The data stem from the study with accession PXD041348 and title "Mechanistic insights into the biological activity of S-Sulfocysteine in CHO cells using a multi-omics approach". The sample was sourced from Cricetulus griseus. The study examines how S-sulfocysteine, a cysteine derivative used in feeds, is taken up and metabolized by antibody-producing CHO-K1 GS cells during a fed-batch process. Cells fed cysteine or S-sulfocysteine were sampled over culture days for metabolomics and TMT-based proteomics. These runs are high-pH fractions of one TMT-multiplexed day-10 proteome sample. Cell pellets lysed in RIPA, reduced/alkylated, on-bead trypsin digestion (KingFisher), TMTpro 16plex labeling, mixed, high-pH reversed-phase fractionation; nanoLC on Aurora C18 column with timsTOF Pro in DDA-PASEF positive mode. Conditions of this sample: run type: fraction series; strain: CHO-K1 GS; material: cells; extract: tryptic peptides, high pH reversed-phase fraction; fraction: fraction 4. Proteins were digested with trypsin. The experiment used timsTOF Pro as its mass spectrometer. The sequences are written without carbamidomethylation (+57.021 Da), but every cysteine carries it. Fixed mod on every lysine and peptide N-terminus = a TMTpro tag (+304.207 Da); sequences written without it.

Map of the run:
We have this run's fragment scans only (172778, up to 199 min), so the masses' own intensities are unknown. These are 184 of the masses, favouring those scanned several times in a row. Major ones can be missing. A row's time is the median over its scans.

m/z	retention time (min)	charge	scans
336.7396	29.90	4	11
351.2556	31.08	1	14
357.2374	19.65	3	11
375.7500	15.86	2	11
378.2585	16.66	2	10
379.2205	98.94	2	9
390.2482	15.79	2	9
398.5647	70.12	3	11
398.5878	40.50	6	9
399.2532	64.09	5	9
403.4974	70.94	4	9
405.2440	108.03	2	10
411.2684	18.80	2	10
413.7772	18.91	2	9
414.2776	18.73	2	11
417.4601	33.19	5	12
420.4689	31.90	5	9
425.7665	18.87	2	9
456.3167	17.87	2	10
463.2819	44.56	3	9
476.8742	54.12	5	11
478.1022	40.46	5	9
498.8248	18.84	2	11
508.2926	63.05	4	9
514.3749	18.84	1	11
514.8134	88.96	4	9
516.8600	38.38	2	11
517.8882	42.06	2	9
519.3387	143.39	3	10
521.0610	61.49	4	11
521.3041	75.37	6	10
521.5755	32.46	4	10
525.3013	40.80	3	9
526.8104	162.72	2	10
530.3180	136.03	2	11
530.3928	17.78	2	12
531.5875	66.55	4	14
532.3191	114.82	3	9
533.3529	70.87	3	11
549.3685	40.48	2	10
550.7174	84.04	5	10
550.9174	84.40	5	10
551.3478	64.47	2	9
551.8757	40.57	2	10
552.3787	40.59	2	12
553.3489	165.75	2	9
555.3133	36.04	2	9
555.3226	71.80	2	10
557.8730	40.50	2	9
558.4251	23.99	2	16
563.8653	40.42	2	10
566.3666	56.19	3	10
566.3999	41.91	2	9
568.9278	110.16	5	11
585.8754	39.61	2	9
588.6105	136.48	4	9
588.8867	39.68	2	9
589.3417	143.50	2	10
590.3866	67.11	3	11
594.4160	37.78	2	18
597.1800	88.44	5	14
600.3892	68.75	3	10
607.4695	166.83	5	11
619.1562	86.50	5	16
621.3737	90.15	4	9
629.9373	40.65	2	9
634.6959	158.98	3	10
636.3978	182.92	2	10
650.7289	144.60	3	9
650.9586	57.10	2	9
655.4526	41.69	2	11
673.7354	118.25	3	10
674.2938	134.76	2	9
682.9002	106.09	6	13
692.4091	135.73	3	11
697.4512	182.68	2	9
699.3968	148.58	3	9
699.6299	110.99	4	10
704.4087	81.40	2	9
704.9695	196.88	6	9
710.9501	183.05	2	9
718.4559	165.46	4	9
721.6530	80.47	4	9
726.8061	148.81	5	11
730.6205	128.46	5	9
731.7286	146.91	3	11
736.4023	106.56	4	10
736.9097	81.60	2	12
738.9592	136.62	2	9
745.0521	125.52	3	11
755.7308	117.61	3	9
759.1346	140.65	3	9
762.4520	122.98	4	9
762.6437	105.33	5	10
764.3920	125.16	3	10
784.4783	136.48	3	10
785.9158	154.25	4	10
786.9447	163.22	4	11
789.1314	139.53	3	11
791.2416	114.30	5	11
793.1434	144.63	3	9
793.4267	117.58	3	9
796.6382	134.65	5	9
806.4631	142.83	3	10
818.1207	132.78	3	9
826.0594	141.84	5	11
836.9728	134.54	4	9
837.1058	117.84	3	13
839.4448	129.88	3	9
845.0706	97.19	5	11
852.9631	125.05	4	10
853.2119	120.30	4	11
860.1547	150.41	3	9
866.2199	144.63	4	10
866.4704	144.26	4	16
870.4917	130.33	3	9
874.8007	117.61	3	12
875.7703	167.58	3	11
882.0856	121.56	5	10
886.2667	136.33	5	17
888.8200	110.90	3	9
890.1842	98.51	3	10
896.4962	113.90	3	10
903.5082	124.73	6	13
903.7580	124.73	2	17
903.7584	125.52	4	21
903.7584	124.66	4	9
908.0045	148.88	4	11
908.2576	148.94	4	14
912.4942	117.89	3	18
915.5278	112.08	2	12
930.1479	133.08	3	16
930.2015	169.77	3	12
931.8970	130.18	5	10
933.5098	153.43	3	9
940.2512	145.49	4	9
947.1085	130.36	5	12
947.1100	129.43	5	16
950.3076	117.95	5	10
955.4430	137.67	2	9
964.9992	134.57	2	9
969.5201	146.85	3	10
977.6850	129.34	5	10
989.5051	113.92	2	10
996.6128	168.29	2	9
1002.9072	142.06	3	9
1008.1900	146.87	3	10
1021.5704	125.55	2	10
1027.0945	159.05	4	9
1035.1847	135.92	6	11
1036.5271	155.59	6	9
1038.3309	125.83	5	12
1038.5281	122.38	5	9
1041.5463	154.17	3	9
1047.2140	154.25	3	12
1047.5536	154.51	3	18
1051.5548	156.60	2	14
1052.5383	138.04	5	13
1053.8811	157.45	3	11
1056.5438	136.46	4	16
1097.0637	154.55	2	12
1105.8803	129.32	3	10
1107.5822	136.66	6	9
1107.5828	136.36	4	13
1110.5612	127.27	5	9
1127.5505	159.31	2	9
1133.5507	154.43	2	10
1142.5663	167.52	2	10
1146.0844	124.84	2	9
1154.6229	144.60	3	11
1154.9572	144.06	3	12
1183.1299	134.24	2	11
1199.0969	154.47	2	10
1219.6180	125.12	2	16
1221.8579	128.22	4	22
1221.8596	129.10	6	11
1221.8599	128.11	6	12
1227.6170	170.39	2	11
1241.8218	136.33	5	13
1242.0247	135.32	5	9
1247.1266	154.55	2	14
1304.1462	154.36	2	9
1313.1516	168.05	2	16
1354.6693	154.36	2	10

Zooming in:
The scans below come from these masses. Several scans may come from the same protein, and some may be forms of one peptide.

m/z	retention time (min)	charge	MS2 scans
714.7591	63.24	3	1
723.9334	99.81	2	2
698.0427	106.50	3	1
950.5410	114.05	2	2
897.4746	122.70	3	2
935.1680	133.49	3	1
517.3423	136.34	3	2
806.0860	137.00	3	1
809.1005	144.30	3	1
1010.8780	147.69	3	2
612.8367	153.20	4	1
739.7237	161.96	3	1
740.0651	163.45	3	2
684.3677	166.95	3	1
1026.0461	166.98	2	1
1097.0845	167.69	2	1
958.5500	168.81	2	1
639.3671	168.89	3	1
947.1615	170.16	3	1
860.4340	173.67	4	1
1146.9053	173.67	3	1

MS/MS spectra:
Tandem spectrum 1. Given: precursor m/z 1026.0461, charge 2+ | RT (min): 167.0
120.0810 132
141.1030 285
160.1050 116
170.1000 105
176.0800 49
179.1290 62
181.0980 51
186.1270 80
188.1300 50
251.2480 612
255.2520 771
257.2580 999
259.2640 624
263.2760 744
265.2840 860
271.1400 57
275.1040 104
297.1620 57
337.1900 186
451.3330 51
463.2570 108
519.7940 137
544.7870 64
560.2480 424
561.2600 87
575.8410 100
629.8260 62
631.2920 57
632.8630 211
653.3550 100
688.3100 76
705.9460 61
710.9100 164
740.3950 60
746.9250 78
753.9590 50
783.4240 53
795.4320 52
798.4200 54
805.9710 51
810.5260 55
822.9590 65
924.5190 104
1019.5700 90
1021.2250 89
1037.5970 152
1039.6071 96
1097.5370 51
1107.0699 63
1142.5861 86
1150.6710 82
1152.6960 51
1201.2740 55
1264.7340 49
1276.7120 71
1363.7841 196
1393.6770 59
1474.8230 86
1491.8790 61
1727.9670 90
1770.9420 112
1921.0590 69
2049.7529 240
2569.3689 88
Peak assignments:
560.2480 → y6
1363.7841 → b10
1037.5970 → b7
120.0810 → F immonium
1770.9420 → b16-NH3
924.5190 → b6
653.3550 → b3
1019.5700 → b7-H2O
1474.8230 → b12-NH3
1150.6710 → b8
688.3100 → y8
740.3950 → b4
631.2920 → y7
1264.7340 → b9
Hits:
#1 SNFSLAILNVGAPAAGMN [high]
Protein: ATP-dependent 6-phosphofructokinase (Pfkl, A0A8C2M7T8)

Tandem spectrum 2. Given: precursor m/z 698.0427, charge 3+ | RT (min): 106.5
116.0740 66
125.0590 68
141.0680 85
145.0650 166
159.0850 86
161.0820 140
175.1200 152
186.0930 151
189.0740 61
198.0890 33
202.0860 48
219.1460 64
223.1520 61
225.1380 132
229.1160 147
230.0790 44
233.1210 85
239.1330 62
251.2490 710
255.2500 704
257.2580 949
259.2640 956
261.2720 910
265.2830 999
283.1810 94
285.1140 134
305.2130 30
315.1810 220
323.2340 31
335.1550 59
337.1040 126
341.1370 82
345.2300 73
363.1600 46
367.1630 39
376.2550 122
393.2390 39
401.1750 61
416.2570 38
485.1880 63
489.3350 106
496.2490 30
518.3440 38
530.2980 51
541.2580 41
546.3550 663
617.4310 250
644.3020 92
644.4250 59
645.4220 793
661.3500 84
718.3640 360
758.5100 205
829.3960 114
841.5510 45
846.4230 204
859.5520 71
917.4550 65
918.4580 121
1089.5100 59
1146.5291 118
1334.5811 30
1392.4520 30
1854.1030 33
Peak assignments:
645.4220 → b4
546.3550 → b3
718.3640 → y7
617.4310 → a4
758.5100 → b5
846.4230 → y8
175.1200 → y1
376.2550 → b1
1146.5291 → y12
829.3960 → y8-NH3
489.3350 → b2
661.3500 → y6
345.2300 → y3
859.5520 → b6
917.4550 → y9
1089.5100 → y11
530.2980 → y5
841.5510 → b6-H2O
416.2570 → y4
305.2130 → intact tag
Hits:
#1 AIGVLTSGGDAQGMNAAVR [high]
Protein: ATP-dependent 6-phosphofructokinase (Pfkl, A0A8C2M7T8)

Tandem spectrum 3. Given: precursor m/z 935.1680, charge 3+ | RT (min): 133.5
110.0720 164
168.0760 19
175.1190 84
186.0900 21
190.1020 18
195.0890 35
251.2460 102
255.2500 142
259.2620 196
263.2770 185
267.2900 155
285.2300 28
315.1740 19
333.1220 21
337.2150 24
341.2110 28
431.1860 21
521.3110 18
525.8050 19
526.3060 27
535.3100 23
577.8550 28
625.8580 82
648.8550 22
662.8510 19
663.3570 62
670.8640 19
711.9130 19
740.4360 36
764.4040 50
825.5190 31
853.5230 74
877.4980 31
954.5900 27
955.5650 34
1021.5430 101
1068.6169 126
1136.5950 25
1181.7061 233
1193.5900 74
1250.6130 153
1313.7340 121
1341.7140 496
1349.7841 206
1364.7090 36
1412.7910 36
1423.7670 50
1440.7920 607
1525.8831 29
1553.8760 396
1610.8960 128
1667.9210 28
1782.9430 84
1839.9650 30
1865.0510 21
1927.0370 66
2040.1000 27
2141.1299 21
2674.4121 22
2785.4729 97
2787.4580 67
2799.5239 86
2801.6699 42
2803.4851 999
Peak assignments:
2803.4851 → p
1440.7920 → b10
1341.7140 → b9
1553.8760 → b11
1181.7061 → b8
110.0720 → H immonium
1250.6130 → y13
1610.8960 → b12
1068.6169 → b7
1313.7340 → a9
1021.5430 → y10
1782.9430 → b14
175.1190 → y1
853.5230 → b5
1193.5900 → y12
663.3570 → y6
764.4040 → y7
1423.7670 → b10-NH3
740.4360 → b4
1412.7910 → a10
195.0890 → internal-HG
1839.9650 → b15
1525.8831 → a11
1667.9210 → b13
2040.1000 → b17
2141.1299 → b18
525.8050 → b7-H2O^2+
662.8510 → b9-NH3^2+
Hits:
#1 LQHGITNLCVIGGDGSLTGANVFR [high]
Protein: ATP-dependent 6-phosphofructokinase (Pfkl, A0A8C2M7T8)

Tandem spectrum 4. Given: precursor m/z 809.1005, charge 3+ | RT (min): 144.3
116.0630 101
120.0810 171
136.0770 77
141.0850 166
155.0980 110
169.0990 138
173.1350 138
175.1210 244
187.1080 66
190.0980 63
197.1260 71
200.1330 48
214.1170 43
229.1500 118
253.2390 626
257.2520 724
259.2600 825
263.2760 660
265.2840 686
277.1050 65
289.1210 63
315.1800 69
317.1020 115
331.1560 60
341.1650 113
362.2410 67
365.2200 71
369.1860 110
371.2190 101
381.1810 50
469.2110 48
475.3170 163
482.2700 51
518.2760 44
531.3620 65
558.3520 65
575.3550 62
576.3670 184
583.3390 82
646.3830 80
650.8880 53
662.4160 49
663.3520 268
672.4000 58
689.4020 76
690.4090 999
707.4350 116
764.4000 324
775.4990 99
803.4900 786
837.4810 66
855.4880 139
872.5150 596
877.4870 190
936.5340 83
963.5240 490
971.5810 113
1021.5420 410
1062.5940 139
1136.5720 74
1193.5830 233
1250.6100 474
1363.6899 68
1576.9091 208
Relative to scan 3, this peptide measures about 378.20 Da lighter. Recurring here: scan 3's y1, y6, y7, y10, y12 and y13. Shifted by that mass: scan 3's b4 to 362.2410 (b1 here), b5 to 475.3170 (b2 here), b7 to 690.4090 (b4 here), b8 to 803.4900 (b5 here), b9 to 963.5240 (b6 here).
Peak assignments:
690.4090 → b4
803.4900 → b5
963.5240 → b6
1250.6100 → y13
1021.5420 → y10
764.4000 → y7
663.3520 → y6
175.1210 → y1
1193.5830 → y12
877.4870 → y8
576.3670 → b3
120.0810 → F immonium
475.3170 → b2
1062.5940 → b7
775.4990 → a5
1136.5720 → y11
1363.6899 → y14
362.2410 → b1
558.3520 → b3-H2O
672.4000 → b4-H2O
662.4160 → a4
518.2760 → y4-NH3
214.1170 → internal-NV
Hits:
#1 GITNLCVIGGDGSLTGANVFR [high]
Protein: ATP-dependent 6-phosphofructokinase (Pfkl, A0A8C2M7T8)

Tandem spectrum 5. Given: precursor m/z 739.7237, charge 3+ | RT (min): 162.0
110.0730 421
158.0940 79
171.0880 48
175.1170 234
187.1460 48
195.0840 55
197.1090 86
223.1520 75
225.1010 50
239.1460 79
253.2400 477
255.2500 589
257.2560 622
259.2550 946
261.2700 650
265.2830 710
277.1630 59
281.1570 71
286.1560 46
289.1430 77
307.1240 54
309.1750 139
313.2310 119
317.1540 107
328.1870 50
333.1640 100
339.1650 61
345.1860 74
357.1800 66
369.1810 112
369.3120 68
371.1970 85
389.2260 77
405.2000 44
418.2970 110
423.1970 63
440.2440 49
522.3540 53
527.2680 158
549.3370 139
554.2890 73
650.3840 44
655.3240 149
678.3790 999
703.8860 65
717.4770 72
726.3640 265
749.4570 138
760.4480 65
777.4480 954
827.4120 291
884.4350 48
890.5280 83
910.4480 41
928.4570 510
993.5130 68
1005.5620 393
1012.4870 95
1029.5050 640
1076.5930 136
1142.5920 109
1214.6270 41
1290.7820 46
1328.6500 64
Peak assignments: nothing assigned
Hits: none found

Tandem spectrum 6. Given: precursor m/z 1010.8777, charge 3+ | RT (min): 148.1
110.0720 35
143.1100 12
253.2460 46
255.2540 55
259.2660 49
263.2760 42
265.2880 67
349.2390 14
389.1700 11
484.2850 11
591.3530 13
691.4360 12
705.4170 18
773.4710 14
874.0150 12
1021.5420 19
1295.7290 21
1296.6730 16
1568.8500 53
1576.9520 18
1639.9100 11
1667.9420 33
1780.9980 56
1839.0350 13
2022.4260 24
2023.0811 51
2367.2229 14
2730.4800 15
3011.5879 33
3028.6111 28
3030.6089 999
Compared with scan 3, the neutral mass is about 227.13 Da heavier. The peaks in common include that scan's y10. Shifted by that mass: that scan's b7 to 1295.7290 (b9 here), b9 to 1568.8500 (b11 here), b10 to 1667.9420 (b12 here), b11 to 1780.9980 (b13 here).
Peak assignments:
3030.6089 → p
1780.9980 → b13
1568.8500 → b11
110.0720 → H immonium
1667.9420 → b12
1295.7290 → b9
1021.5420 → y10
1296.6730 → b23-H2O^2+
773.4710 → b4
591.3530 → b8^2+
484.2850 → b6^2+
Hits:
#1 NLLQHGITNLCVIGGDGSLTGANVFR [fairly high]
Protein: ATP-dependent 6-phosphofructokinase (Pfkl, A0A8C2M7T8)

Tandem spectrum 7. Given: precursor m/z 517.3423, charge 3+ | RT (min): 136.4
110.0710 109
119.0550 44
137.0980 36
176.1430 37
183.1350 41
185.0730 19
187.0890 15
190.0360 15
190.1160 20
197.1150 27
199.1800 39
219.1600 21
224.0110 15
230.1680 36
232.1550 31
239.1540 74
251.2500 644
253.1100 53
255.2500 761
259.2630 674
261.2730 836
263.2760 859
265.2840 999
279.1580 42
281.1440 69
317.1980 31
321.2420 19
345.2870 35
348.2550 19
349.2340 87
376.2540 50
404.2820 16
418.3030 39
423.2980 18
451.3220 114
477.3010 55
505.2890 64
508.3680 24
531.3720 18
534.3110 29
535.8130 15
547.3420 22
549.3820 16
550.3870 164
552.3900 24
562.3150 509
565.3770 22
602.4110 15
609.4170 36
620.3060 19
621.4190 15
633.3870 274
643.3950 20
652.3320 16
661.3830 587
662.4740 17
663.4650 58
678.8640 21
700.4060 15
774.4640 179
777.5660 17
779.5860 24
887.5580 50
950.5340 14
Peak assignments:
661.3830 → b4
562.3150 → b3
633.3870 → a4
774.4640 → b5
550.3870 → y2
451.3220 → y1
505.2890 → b2
663.4650 → y3
477.3010 → a2
376.2540 → b1
887.5580 → b6
534.3110 → a3
348.2550 → a1
Hits:
#1 AEGVLLLVK [high]
Protein: Poly [ADP-ribose] polymerase (Parp4, A0A9J7J800)

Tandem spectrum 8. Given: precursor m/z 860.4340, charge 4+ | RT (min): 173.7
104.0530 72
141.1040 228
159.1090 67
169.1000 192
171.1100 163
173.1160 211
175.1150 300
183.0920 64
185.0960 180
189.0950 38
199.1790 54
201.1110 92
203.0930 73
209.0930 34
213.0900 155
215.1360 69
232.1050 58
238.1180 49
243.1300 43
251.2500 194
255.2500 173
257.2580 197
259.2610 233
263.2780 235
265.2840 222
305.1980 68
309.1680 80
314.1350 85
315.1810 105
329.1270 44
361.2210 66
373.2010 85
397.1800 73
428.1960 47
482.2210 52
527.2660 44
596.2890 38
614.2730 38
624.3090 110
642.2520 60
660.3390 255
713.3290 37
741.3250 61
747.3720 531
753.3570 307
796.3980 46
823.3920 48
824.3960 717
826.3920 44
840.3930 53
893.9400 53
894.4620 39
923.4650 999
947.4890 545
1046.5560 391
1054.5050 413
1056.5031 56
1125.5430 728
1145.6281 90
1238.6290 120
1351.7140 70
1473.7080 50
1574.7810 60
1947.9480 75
Peak assignments:
923.4650 → b6
1125.5430 → b8
824.3960 → b5
947.4890 → y9
747.3720 → y7
1054.5050 → b7
1046.5560 → y10
753.3570 → b4
660.3390 → y6
1238.6290 → b9
624.3090 → b3
1145.6281 → y11
314.1350 → internal-TPD
1947.9480 → b16-H2O
104.0530 → M immonium
1351.7140 → b10
361.2210 → y3
1574.7810 → y15
642.2520 → internal-PDTPAC
893.9400 → y17^2+
482.2210 → internal-PDTPA
1473.7080 → y28^2+
428.1960 → internal-PACV
796.3980 → a5
329.1270 → internal-PAC
527.2660 → internal-PACVV
Hits:
#1 MGMEAVMALLEATPDTPACVVSLSGNQSVR [high]
Protein: ATP-dependent 6-phosphofructokinase (Pfkl, A0A8C2M7T8)

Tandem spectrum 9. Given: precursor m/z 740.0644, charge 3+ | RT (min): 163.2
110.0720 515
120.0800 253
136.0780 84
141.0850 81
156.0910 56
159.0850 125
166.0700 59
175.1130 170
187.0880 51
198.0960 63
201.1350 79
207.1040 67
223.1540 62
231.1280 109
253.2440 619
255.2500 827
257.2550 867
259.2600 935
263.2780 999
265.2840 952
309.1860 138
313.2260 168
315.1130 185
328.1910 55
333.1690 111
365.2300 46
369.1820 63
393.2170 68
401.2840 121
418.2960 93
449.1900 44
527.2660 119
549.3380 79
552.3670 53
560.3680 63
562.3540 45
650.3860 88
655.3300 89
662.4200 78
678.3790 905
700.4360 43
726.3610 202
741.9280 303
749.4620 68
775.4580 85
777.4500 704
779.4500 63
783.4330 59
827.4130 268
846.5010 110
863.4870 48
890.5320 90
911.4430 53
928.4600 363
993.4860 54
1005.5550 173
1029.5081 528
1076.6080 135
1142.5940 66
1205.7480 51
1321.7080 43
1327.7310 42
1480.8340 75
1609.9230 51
Peak assignments:
678.3790 → b3
777.4500 → b4
1029.5081 → y9
110.0720 → H immonium
928.4600 → y8
827.4130 → y7
726.3610 → y6
1005.5550 → b6
1076.6080 → b7
527.2660 → y4
418.2960 → b1
890.5320 → b5
655.3300 → y5
650.3860 → a3
549.3380 → b2
1142.5940 → y10
911.4430 → y8-NH3
Hits:
#1 IMEVIDAITTTAQSHQR [high]
Protein: ATP-dependent 6-phosphofructokinase (Pfkl, A0A8C2M7T8)

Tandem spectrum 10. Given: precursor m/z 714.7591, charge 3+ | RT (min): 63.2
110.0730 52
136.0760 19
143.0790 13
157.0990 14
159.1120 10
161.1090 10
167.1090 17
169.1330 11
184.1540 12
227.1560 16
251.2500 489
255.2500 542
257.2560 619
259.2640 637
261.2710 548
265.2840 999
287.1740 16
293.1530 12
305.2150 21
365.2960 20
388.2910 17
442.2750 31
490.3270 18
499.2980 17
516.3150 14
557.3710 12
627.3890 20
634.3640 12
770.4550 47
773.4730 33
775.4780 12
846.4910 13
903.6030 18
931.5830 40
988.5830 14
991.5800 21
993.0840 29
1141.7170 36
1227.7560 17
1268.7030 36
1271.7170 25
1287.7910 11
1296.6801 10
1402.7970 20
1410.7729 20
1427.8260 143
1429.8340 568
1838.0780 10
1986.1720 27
Peak assignments:
1429.8340 → b8
110.0730 → H immonium
931.5830 → b3
1141.7170 → b5
442.2750 → b1
305.2150 → intact tag
136.0760 → Y immonium
903.6030 → a3
499.2980 → b2
846.4910 → b10^2+
Hits:
#1 HGKPISSNYVK [fairly high]
Protein: ATP-dependent 6-phosphofructokinase (Pfkl, A0A8C2M7T8)

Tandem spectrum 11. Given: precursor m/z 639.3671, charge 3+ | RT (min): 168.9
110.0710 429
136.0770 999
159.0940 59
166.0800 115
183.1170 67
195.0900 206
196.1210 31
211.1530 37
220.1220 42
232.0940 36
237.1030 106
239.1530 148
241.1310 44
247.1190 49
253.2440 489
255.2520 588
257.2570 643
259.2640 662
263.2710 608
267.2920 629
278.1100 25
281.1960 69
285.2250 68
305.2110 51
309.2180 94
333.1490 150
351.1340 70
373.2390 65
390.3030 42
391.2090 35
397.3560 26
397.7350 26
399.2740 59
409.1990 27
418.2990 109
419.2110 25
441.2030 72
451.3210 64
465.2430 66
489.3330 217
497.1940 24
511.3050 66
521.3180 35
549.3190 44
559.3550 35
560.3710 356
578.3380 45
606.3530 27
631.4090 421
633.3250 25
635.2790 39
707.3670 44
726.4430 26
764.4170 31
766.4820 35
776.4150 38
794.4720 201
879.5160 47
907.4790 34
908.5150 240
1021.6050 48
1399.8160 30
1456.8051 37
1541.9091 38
Peak assignments:
136.0770 → Y immonium
110.0710 → H immonium
631.4090 → b4
560.3710 → b3
908.5150 → b6
489.3330 → b2
794.4720 → b5
418.2990 → b1
1021.6050 → b7
390.3030 → a1
1456.8051 → b11
766.4820 → a5
764.4170 → y7-H2O
1399.8160 → b10
Hits:
#1 LAAAYNLLQHGITNL [high]
Protein: ATP-dependent 6-phosphofructokinase (Pfkl, A0A8C2M7T8)

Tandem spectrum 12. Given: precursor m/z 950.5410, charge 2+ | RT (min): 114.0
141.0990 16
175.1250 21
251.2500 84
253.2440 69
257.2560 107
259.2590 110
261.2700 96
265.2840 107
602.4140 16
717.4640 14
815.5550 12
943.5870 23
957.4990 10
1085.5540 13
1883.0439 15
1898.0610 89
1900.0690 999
Peak assignments:
1900.0690 → p
943.5870 → b7
602.4140 → b3
1085.5540 → y12
957.4990 → y10
Hits:
#1 AILNVGAPAAGMNAAVR [low]
Protein: ATP-dependent 6-phosphofructokinase (Pfkl, A0A8C2M7T8), if the peptide is right

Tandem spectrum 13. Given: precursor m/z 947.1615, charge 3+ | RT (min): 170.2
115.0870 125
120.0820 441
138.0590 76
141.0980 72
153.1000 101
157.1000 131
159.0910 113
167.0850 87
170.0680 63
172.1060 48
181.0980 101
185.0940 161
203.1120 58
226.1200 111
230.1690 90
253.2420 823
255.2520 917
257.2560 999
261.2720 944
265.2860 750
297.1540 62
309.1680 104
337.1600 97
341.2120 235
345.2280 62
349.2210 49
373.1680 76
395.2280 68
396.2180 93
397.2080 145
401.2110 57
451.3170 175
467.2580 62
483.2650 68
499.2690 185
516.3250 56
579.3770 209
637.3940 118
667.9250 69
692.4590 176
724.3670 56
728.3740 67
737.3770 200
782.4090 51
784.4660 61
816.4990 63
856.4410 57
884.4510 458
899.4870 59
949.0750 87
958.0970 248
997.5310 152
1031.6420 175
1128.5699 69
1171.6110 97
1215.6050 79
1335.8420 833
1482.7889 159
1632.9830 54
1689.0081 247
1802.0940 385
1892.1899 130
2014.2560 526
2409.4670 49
Peak assignments:
884.4510 → b5
120.0820 → F immonium
737.3770 → b4
451.3170 → y1
1482.7889 → y10
997.5310 → b6
637.3940 → y2
159.0910 → W immonium
1171.6110 → y7
1215.6050 → b8
1128.5699 → b7
784.4660 → y3
899.4870 → y4
856.4410 → y13^2+
Hits:
#1 MATEFIMSAAPTLGNTDFWK [high]
Protein: Poly [ADP-ribose] polymerase (Parp4, A0A9J7J800)

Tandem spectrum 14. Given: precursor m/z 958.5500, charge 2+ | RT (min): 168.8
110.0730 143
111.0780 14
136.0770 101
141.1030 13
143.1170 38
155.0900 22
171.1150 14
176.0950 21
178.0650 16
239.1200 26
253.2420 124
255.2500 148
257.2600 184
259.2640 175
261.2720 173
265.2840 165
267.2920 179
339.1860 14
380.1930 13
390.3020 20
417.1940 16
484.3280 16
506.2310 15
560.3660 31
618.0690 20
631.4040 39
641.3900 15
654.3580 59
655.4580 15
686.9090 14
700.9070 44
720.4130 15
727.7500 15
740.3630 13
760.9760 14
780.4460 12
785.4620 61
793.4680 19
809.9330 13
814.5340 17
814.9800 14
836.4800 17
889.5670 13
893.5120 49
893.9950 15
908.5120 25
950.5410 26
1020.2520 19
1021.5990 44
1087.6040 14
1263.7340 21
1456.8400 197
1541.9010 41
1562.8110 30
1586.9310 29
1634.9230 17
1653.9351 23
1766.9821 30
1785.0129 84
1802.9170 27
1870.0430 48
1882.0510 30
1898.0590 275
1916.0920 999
Same neutral mass as scan 11, at another charge and at about the same time. Recurring here: that scan's b3, b4, b6 and b7.
Peak assignments:
1916.0920 → p
1456.8400 → b11
110.0730 → H immonium
136.0770 → Y immonium
1785.0129 → b14
785.4620 → b12^2+
654.3580 → y6
1021.5990 → b7
631.4040 → b4
560.3660 → b3
1766.9821 → b14-H2O
908.5120 → b6
1653.9351 → b13-NH3
390.3020 → a1
720.4130 → b11-NH3^2+
111.0780 → H immonium isotope
Hits:
#1 LAAAYNLLQHGITNL [high]
Protein: ATP-dependent 6-phosphofructokinase (Pfkl, A0A8C2M7T8)

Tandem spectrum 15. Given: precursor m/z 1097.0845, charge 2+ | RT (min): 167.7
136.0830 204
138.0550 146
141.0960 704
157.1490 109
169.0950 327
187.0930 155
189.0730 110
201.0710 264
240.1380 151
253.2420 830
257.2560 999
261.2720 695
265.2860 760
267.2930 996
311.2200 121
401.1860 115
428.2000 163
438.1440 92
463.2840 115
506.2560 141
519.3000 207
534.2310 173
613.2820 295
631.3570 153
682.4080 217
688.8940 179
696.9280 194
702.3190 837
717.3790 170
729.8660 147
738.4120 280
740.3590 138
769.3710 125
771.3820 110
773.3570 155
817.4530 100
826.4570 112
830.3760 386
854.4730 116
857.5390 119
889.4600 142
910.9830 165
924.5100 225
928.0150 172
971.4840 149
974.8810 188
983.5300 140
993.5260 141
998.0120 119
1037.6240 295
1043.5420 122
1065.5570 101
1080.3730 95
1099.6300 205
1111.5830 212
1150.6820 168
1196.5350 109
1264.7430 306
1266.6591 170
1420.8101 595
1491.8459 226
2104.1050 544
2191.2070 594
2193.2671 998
Compared with scan 1, the neutral mass is about 142.08 Da heavier. The peaks in common include that scan's b6 and b8. Shifted by that mass: scan 1's y6 to 702.3190 (y8 here), y7 to 773.3570 (y9 here), y8 to 830.3760 (y10 here).
Peak assignments:
702.3190 → y8
1420.8101 → b11
2104.1050 → b19
830.3760 → y10
1491.8459 → b12
924.5100 → b6
534.2310 → y6
1150.6820 → b8
773.3570 → y9
Hits:
#1 SNFSLAILNVGAPAAGMNAA [fairly high]
Protein: ATP-dependent 6-phosphofructokinase (Pfkl, A0A8C2M7T8)

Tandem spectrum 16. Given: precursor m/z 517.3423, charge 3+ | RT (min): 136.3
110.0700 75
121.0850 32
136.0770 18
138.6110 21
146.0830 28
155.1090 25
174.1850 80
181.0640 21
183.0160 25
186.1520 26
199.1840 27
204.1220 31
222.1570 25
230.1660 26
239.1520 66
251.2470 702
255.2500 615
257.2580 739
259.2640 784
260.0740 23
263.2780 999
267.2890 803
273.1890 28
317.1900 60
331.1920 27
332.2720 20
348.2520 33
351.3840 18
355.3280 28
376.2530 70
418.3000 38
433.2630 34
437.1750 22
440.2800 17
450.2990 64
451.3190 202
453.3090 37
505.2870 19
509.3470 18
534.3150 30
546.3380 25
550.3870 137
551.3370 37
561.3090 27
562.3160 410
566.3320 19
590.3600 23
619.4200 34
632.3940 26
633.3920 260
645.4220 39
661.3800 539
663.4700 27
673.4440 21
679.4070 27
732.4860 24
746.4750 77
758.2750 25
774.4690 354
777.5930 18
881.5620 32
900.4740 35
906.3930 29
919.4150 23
Same precursor as scan 7 and at about the same time. Recurring here: that scan's b1, b2, b3, b4, b5, y1, y2 and y3.
Peak assignments:
661.3800 → b4
562.3160 → b3
774.4690 → b5
633.3920 → a4
451.3190 → y1
550.3870 → y2
746.4750 → a5
376.2530 → b1
348.2520 → a1
534.3150 → a3
663.4700 → y3
505.2870 → b2
Hits:
#1 AEGVLLLVK [high]
Protein: Poly [ADP-ribose] polymerase (Parp4, A0A9J7J800)

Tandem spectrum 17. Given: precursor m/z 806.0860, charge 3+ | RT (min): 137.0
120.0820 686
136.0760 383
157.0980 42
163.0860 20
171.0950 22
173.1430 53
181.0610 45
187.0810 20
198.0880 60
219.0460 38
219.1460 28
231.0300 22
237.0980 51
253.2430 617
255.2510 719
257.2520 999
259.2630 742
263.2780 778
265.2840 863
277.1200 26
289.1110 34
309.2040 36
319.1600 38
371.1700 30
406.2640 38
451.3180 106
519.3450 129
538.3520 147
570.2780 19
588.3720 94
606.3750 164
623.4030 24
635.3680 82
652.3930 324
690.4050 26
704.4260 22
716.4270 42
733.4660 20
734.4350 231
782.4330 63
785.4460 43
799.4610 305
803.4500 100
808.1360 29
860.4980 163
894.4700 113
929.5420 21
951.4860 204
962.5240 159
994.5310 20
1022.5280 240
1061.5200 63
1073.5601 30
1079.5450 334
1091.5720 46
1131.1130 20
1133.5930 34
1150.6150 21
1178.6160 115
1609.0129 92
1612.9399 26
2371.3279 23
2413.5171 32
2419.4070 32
Peak assignments:
120.0820 → F immonium
136.0760 → Y immonium
1079.5450 → b8
652.3930 → y3
799.4610 → y4
1022.5280 → b7
734.4350 → b4
951.4860 → b6
606.3750 → b3
962.5240 → y5
538.3520 → y2
519.3450 → b2
1178.6160 → b9
894.4700 → b5
451.3180 → y1
588.3720 → b3-H2O
635.3680 → y3-NH3
782.4330 → y4-NH3
1061.5200 → b8-H2O
1091.5720 → y6
157.0980 → internal-GV
716.4270 → b4-H2O
406.2640 → b1
1073.5601 → y6-H2O
277.1200 → internal-FE
1150.6150 → a9
994.5310 → a7
Hits:
#1 TLSQCGAGVFEYFNSK [high]
Protein: Poly [ADP-ribose] polymerase (Parp4, A0A9J7J800)

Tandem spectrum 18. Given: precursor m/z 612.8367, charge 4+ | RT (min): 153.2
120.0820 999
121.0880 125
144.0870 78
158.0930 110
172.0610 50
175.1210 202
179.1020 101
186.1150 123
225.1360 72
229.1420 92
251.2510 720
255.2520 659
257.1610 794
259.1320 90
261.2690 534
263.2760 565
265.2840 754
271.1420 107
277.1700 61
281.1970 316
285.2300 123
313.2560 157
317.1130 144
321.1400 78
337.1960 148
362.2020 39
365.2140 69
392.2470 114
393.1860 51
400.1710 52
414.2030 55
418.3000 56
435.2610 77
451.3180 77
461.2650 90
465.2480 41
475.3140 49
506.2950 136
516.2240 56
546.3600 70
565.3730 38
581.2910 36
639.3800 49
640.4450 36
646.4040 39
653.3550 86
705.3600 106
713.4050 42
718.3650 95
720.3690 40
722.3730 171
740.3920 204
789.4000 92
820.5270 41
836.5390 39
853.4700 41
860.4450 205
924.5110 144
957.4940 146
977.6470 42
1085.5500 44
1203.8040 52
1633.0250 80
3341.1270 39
Against scan 15, the neutral mass is about 255.16 Da heavier. Shared peaks include scan 15's b6. Moved by the same mass: that scan's y6 to 789.4000 (y8 here), y8 to 957.4940 (y10 here), y10 to 1085.5500 (y12 here).
Peak assignments:
120.0820 → F immonium
257.1610 → y2-NH3
860.4450 → y9
740.3920 → b4
175.1210 → y1
722.3730 → b4-H2O
957.4940 → y10
924.5110 → b6
506.2950 → b2
392.2470 → b1
158.0930 → y1-NH3
271.1420 → internal-NVG
718.3650 → y7
789.4000 → y8
653.3550 → b3
1085.5500 → y12
853.4700 → b5
Hits:
#1 SNFSLAILNVGAPAAGMNAAVR [high]
Protein: ATP-dependent 6-phosphofructokinase (Pfkl, A0A8C2M7T8)

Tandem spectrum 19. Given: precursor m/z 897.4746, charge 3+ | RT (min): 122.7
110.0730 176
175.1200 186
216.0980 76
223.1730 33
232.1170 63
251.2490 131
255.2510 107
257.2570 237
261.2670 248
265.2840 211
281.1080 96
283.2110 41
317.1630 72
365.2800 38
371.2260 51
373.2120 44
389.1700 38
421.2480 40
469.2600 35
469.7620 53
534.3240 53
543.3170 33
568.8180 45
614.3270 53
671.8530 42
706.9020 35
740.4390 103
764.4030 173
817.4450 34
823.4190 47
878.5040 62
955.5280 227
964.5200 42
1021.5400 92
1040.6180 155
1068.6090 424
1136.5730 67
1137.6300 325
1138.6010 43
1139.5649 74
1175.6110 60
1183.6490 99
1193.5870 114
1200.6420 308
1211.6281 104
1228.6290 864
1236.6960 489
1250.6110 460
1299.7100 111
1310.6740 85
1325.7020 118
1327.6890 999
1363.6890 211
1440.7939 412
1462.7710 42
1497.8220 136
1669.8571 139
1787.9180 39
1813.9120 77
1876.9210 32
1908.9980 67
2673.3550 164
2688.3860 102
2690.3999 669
Relative to scan 3, this peptide measures about 113.08 Da lighter. Shared peaks include scan 3's y1, y7, y10, y12 and y13. Moved by the same mass: that scan's b5 to 740.4390 (b4 here), b7 to 955.5280 (b6 here), b8 to 1068.6090 (b7 here), b9 to 1228.6290 (b8 here), b10 to 1327.6890 (b9 here).
Peak assignments:
1327.6890 → b9
1228.6290 → b8
2690.3999 → p
1250.6110 → y13
1068.6090 → b7
1440.7939 → b10
1200.6420 → a8
955.5280 → b6
1363.6890 → y14
175.1200 → y1
110.0730 → H immonium
764.4030 → y7
1040.6180 → a7
1669.8571 → b13
1497.8220 → b11
1193.5870 → y12
1299.7100 → a9
1211.6281 → b8-NH3
740.4390 → b4
1021.5400 → y10
1310.6740 → b9-NH3
1813.9120 → b15
216.0980 → internal-TN
1908.9980 → b16-H2O
1136.5730 → y11
964.5200 → y9
1462.7710 → y15
421.2480 → y3
469.2600 → b6-H2O^2+
Hits:
#1 QHGITNLCVIGGDGSLTGANVFR [high]
Protein: ATP-dependent 6-phosphofructokinase (Pfkl, A0A8C2M7T8)

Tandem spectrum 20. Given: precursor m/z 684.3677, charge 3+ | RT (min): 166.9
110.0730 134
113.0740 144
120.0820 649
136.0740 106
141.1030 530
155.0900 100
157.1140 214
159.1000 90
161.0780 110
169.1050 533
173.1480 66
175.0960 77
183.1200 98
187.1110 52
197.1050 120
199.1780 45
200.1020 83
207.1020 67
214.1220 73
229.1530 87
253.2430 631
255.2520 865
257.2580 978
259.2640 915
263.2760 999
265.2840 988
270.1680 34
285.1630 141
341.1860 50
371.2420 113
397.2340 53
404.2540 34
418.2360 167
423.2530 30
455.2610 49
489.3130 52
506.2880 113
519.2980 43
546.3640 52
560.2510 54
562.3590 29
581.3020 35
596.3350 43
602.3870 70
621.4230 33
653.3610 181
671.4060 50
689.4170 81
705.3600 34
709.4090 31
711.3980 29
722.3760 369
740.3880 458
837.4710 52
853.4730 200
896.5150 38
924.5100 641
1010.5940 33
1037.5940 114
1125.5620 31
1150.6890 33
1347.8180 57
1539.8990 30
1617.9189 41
The same neutral mass as scan 1, in a different charge state and at about the same time. Recurring here: that scan's b3, b4, b6, b7, b8 and y6.
Peak assignments:
120.0820 → F immonium
924.5100 → b6
740.3880 → b4
722.3760 → b4-H2O
853.4730 → b5
653.3610 → b3
1037.5940 → b7
506.2880 → b2
200.1020 → internal-AAG
560.2510 → y6
896.5150 → a6
1150.6890 → b8
Hits:
#1 SNFSLAILNVGAPAAGMN [fairly high]
Protein: ATP-dependent 6-phosphofructokinase (Pfkl, A0A8C2M7T8)

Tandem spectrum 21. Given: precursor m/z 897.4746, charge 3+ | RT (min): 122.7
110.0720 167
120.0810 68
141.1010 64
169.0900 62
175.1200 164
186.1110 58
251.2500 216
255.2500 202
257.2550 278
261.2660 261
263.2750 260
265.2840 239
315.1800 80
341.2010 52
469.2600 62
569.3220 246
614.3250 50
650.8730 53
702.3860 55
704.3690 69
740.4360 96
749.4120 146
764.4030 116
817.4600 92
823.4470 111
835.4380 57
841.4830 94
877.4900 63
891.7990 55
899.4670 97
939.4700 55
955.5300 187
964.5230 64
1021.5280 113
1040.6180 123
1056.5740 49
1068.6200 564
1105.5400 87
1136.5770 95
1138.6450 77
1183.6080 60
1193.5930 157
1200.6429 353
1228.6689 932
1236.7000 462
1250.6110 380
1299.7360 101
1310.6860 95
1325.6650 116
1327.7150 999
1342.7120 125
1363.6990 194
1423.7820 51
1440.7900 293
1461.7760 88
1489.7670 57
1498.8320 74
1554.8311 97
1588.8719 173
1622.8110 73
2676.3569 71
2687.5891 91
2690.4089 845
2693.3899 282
Same precursor as scan 19 and at about the same time. The peaks in common include that scan's y1, y7, y9, y10, y11, y12, y13 and y14.
Peak assignments:
1327.7150 → b9
2690.4089 → p
1068.6200 → b7
1250.6110 → y13
1440.7900 → b10
1363.6990 → y14
955.5300 → b6
110.0720 → H immonium
175.1200 → y1
1193.5930 → y12
749.4120 → b11^2+
1040.6180 → a7
764.4030 → y7
1021.5280 → y10
1554.8311 → b12
740.4360 → b4
1136.5770 → y11
1310.6860 → b9-NH3
841.4830 → b5
1622.8110 → y16
120.0810 → F immonium
964.5230 → y9
877.4900 → y8
469.2600 → b6-H2O^2+
835.4380 → b13^2+
891.7990 → p-NH3^3+
1423.7820 → b10-NH3
Hits:
#1 QHGITNLCVIGGDGSLTGANVFR [high]
Protein: ATP-dependent 6-phosphofructokinase (Pfkl, A0A8C2M7T8)

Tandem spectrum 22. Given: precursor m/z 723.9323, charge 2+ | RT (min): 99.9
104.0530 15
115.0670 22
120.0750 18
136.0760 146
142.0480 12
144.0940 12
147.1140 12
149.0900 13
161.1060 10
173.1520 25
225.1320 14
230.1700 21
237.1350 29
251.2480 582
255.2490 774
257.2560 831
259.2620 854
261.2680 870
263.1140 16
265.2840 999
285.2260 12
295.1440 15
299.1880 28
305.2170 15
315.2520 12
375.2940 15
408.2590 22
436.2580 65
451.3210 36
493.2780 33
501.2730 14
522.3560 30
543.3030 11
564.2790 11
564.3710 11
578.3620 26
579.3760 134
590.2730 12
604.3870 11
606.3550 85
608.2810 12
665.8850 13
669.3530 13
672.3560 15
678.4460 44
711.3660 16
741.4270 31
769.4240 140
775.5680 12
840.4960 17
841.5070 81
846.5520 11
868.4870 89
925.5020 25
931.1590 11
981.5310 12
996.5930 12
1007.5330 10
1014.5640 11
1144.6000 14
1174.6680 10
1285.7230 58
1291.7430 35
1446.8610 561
Peak assignments:
1446.8610 → p
136.0760 → Y immonium
769.4240 → b4
579.3760 → y3
868.4870 → b5
606.3550 → b3
841.5070 → y5
436.2580 → b1
678.4460 → y4
451.3210 → y1
493.2780 → b2
741.4270 → a4
522.3560 → y2
578.3620 → a3
925.5020 → b6
408.2590 → a1
840.4960 → a5
104.0530 → M immonium
Hits:
#1 MGIYVGAK [fairly high]
Protein: ATP-dependent 6-phosphofructokinase (Pfkl, A0A8C2M7T8)

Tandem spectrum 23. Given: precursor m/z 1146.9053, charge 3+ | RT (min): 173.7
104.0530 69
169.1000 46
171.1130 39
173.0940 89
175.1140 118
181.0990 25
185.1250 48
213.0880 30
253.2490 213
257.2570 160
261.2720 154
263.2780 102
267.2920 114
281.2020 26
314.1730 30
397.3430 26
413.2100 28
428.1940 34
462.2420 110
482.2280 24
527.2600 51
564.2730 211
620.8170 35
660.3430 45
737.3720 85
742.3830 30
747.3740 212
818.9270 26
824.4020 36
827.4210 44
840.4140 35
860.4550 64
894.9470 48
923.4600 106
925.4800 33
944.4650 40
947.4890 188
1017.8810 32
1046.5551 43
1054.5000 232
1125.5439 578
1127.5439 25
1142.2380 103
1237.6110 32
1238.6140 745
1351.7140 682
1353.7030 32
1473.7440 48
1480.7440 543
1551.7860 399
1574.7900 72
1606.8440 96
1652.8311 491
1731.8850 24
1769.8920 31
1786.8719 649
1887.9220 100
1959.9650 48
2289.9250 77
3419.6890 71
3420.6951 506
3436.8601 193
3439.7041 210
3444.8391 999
The same neutral mass as scan 8, at another charge and at about the same time. Recurring here: that scan's b8, b9, b10, y6, y7, y9, y10 and y15.
Peak assignments:
1238.6140 → b9
1351.7140 → b10
1786.8719 → y17
1125.5439 → b8
1480.7440 → b11
1652.8311 → b13
1551.7860 → b12
1054.5000 → b7
747.3740 → y7
947.4890 → y9
923.4600 → b6
1887.9220 → y18
737.3720 → y14^2+
1574.7900 → y15
104.0530 → M immonium
860.4550 → y8
527.2600 → internal-PACVV
1473.7440 → y14
660.3430 → y6
1046.5551 → y10
944.4650 → y18^2+
171.1130 → internal-AV
824.4020 → b5
428.1940 → internal-PACV
314.1730 → internal-LEA
213.0880 → internal-PD
1731.8850 → b14-H2O
Hits:
#1 MGMEAVMALLEATPDTPACVVSLSGNQSVR [high]
Protein: ATP-dependent 6-phosphofructokinase (Pfkl, A0A8C2M7T8)

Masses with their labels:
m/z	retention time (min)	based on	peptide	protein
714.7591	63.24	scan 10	HGKPISSNYVK	Pfkl
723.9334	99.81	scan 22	MGIYVGAK	Pfkl
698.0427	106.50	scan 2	AIGVLTSGGDAQGMNAAVR	Pfkl
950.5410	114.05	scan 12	AILNVGAPAAGMNAAVR (uncertain)	Pfkl, if the peptide is right
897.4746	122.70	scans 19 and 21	QHGITNLCVIGGDGSLTGANVFR	Pfkl
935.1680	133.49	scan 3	LQHGITNLCVIGGDGSLTGANVFR	Pfkl
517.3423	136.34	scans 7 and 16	AEGVLLLVK	Parp4
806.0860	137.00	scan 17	TLSQCGAGVFEYFNSK	Parp4
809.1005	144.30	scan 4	GITNLCVIGGDGSLTGANVFR	Pfkl
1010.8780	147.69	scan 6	NLLQHGITNLCVIGGDGSLTGANVFR	Pfkl
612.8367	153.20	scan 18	SNFSLAILNVGAPAAGMNAAVR	Pfkl
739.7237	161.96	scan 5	no label	-
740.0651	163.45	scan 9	IMEVIDAITTTAQSHQR	Pfkl
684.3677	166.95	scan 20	SNFSLAILNVGAPAAGMN	Pfkl
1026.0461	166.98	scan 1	SNFSLAILNVGAPAAGMN	Pfkl
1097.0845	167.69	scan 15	SNFSLAILNVGAPAAGMNAA	Pfkl
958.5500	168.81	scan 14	LAAAYNLLQHGITNL	Pfkl
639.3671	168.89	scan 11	LAAAYNLLQHGITNL	Pfkl
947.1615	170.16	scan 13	MATEFIMSAAPTLGNTDFWK	Parp4
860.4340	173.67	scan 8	MGMEAVMALLEATPDTPACVVSLSGNQSVR	Pfkl
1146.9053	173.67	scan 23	MGMEAVMALLEATPDTPACVVSLSGNQSVR	Pfkl

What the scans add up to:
- Scans 1, 2, 3, 4, 6, 8, 9, 10, 11, 14, 15, 18, 19, 20, 21, 22 and 23: 13 peptides of ATP-dependent 6-phosphofructokinase (Pfkl, A0A8C2M7T8). These scans cover residues 17-35, 40-47, 99-129, 185-201, 270-280, 316-345 and 398-419 of its 780 residues. Scan 12 may belong here too.
- Scans 7, 13, 16 and 17: 3 peptides of Poly [ADP-ribose] polymerase (Parp4, A0A9J7J800). These scans cover residues 294-302, 933-952 and 1012-1027 of its 1781 residues.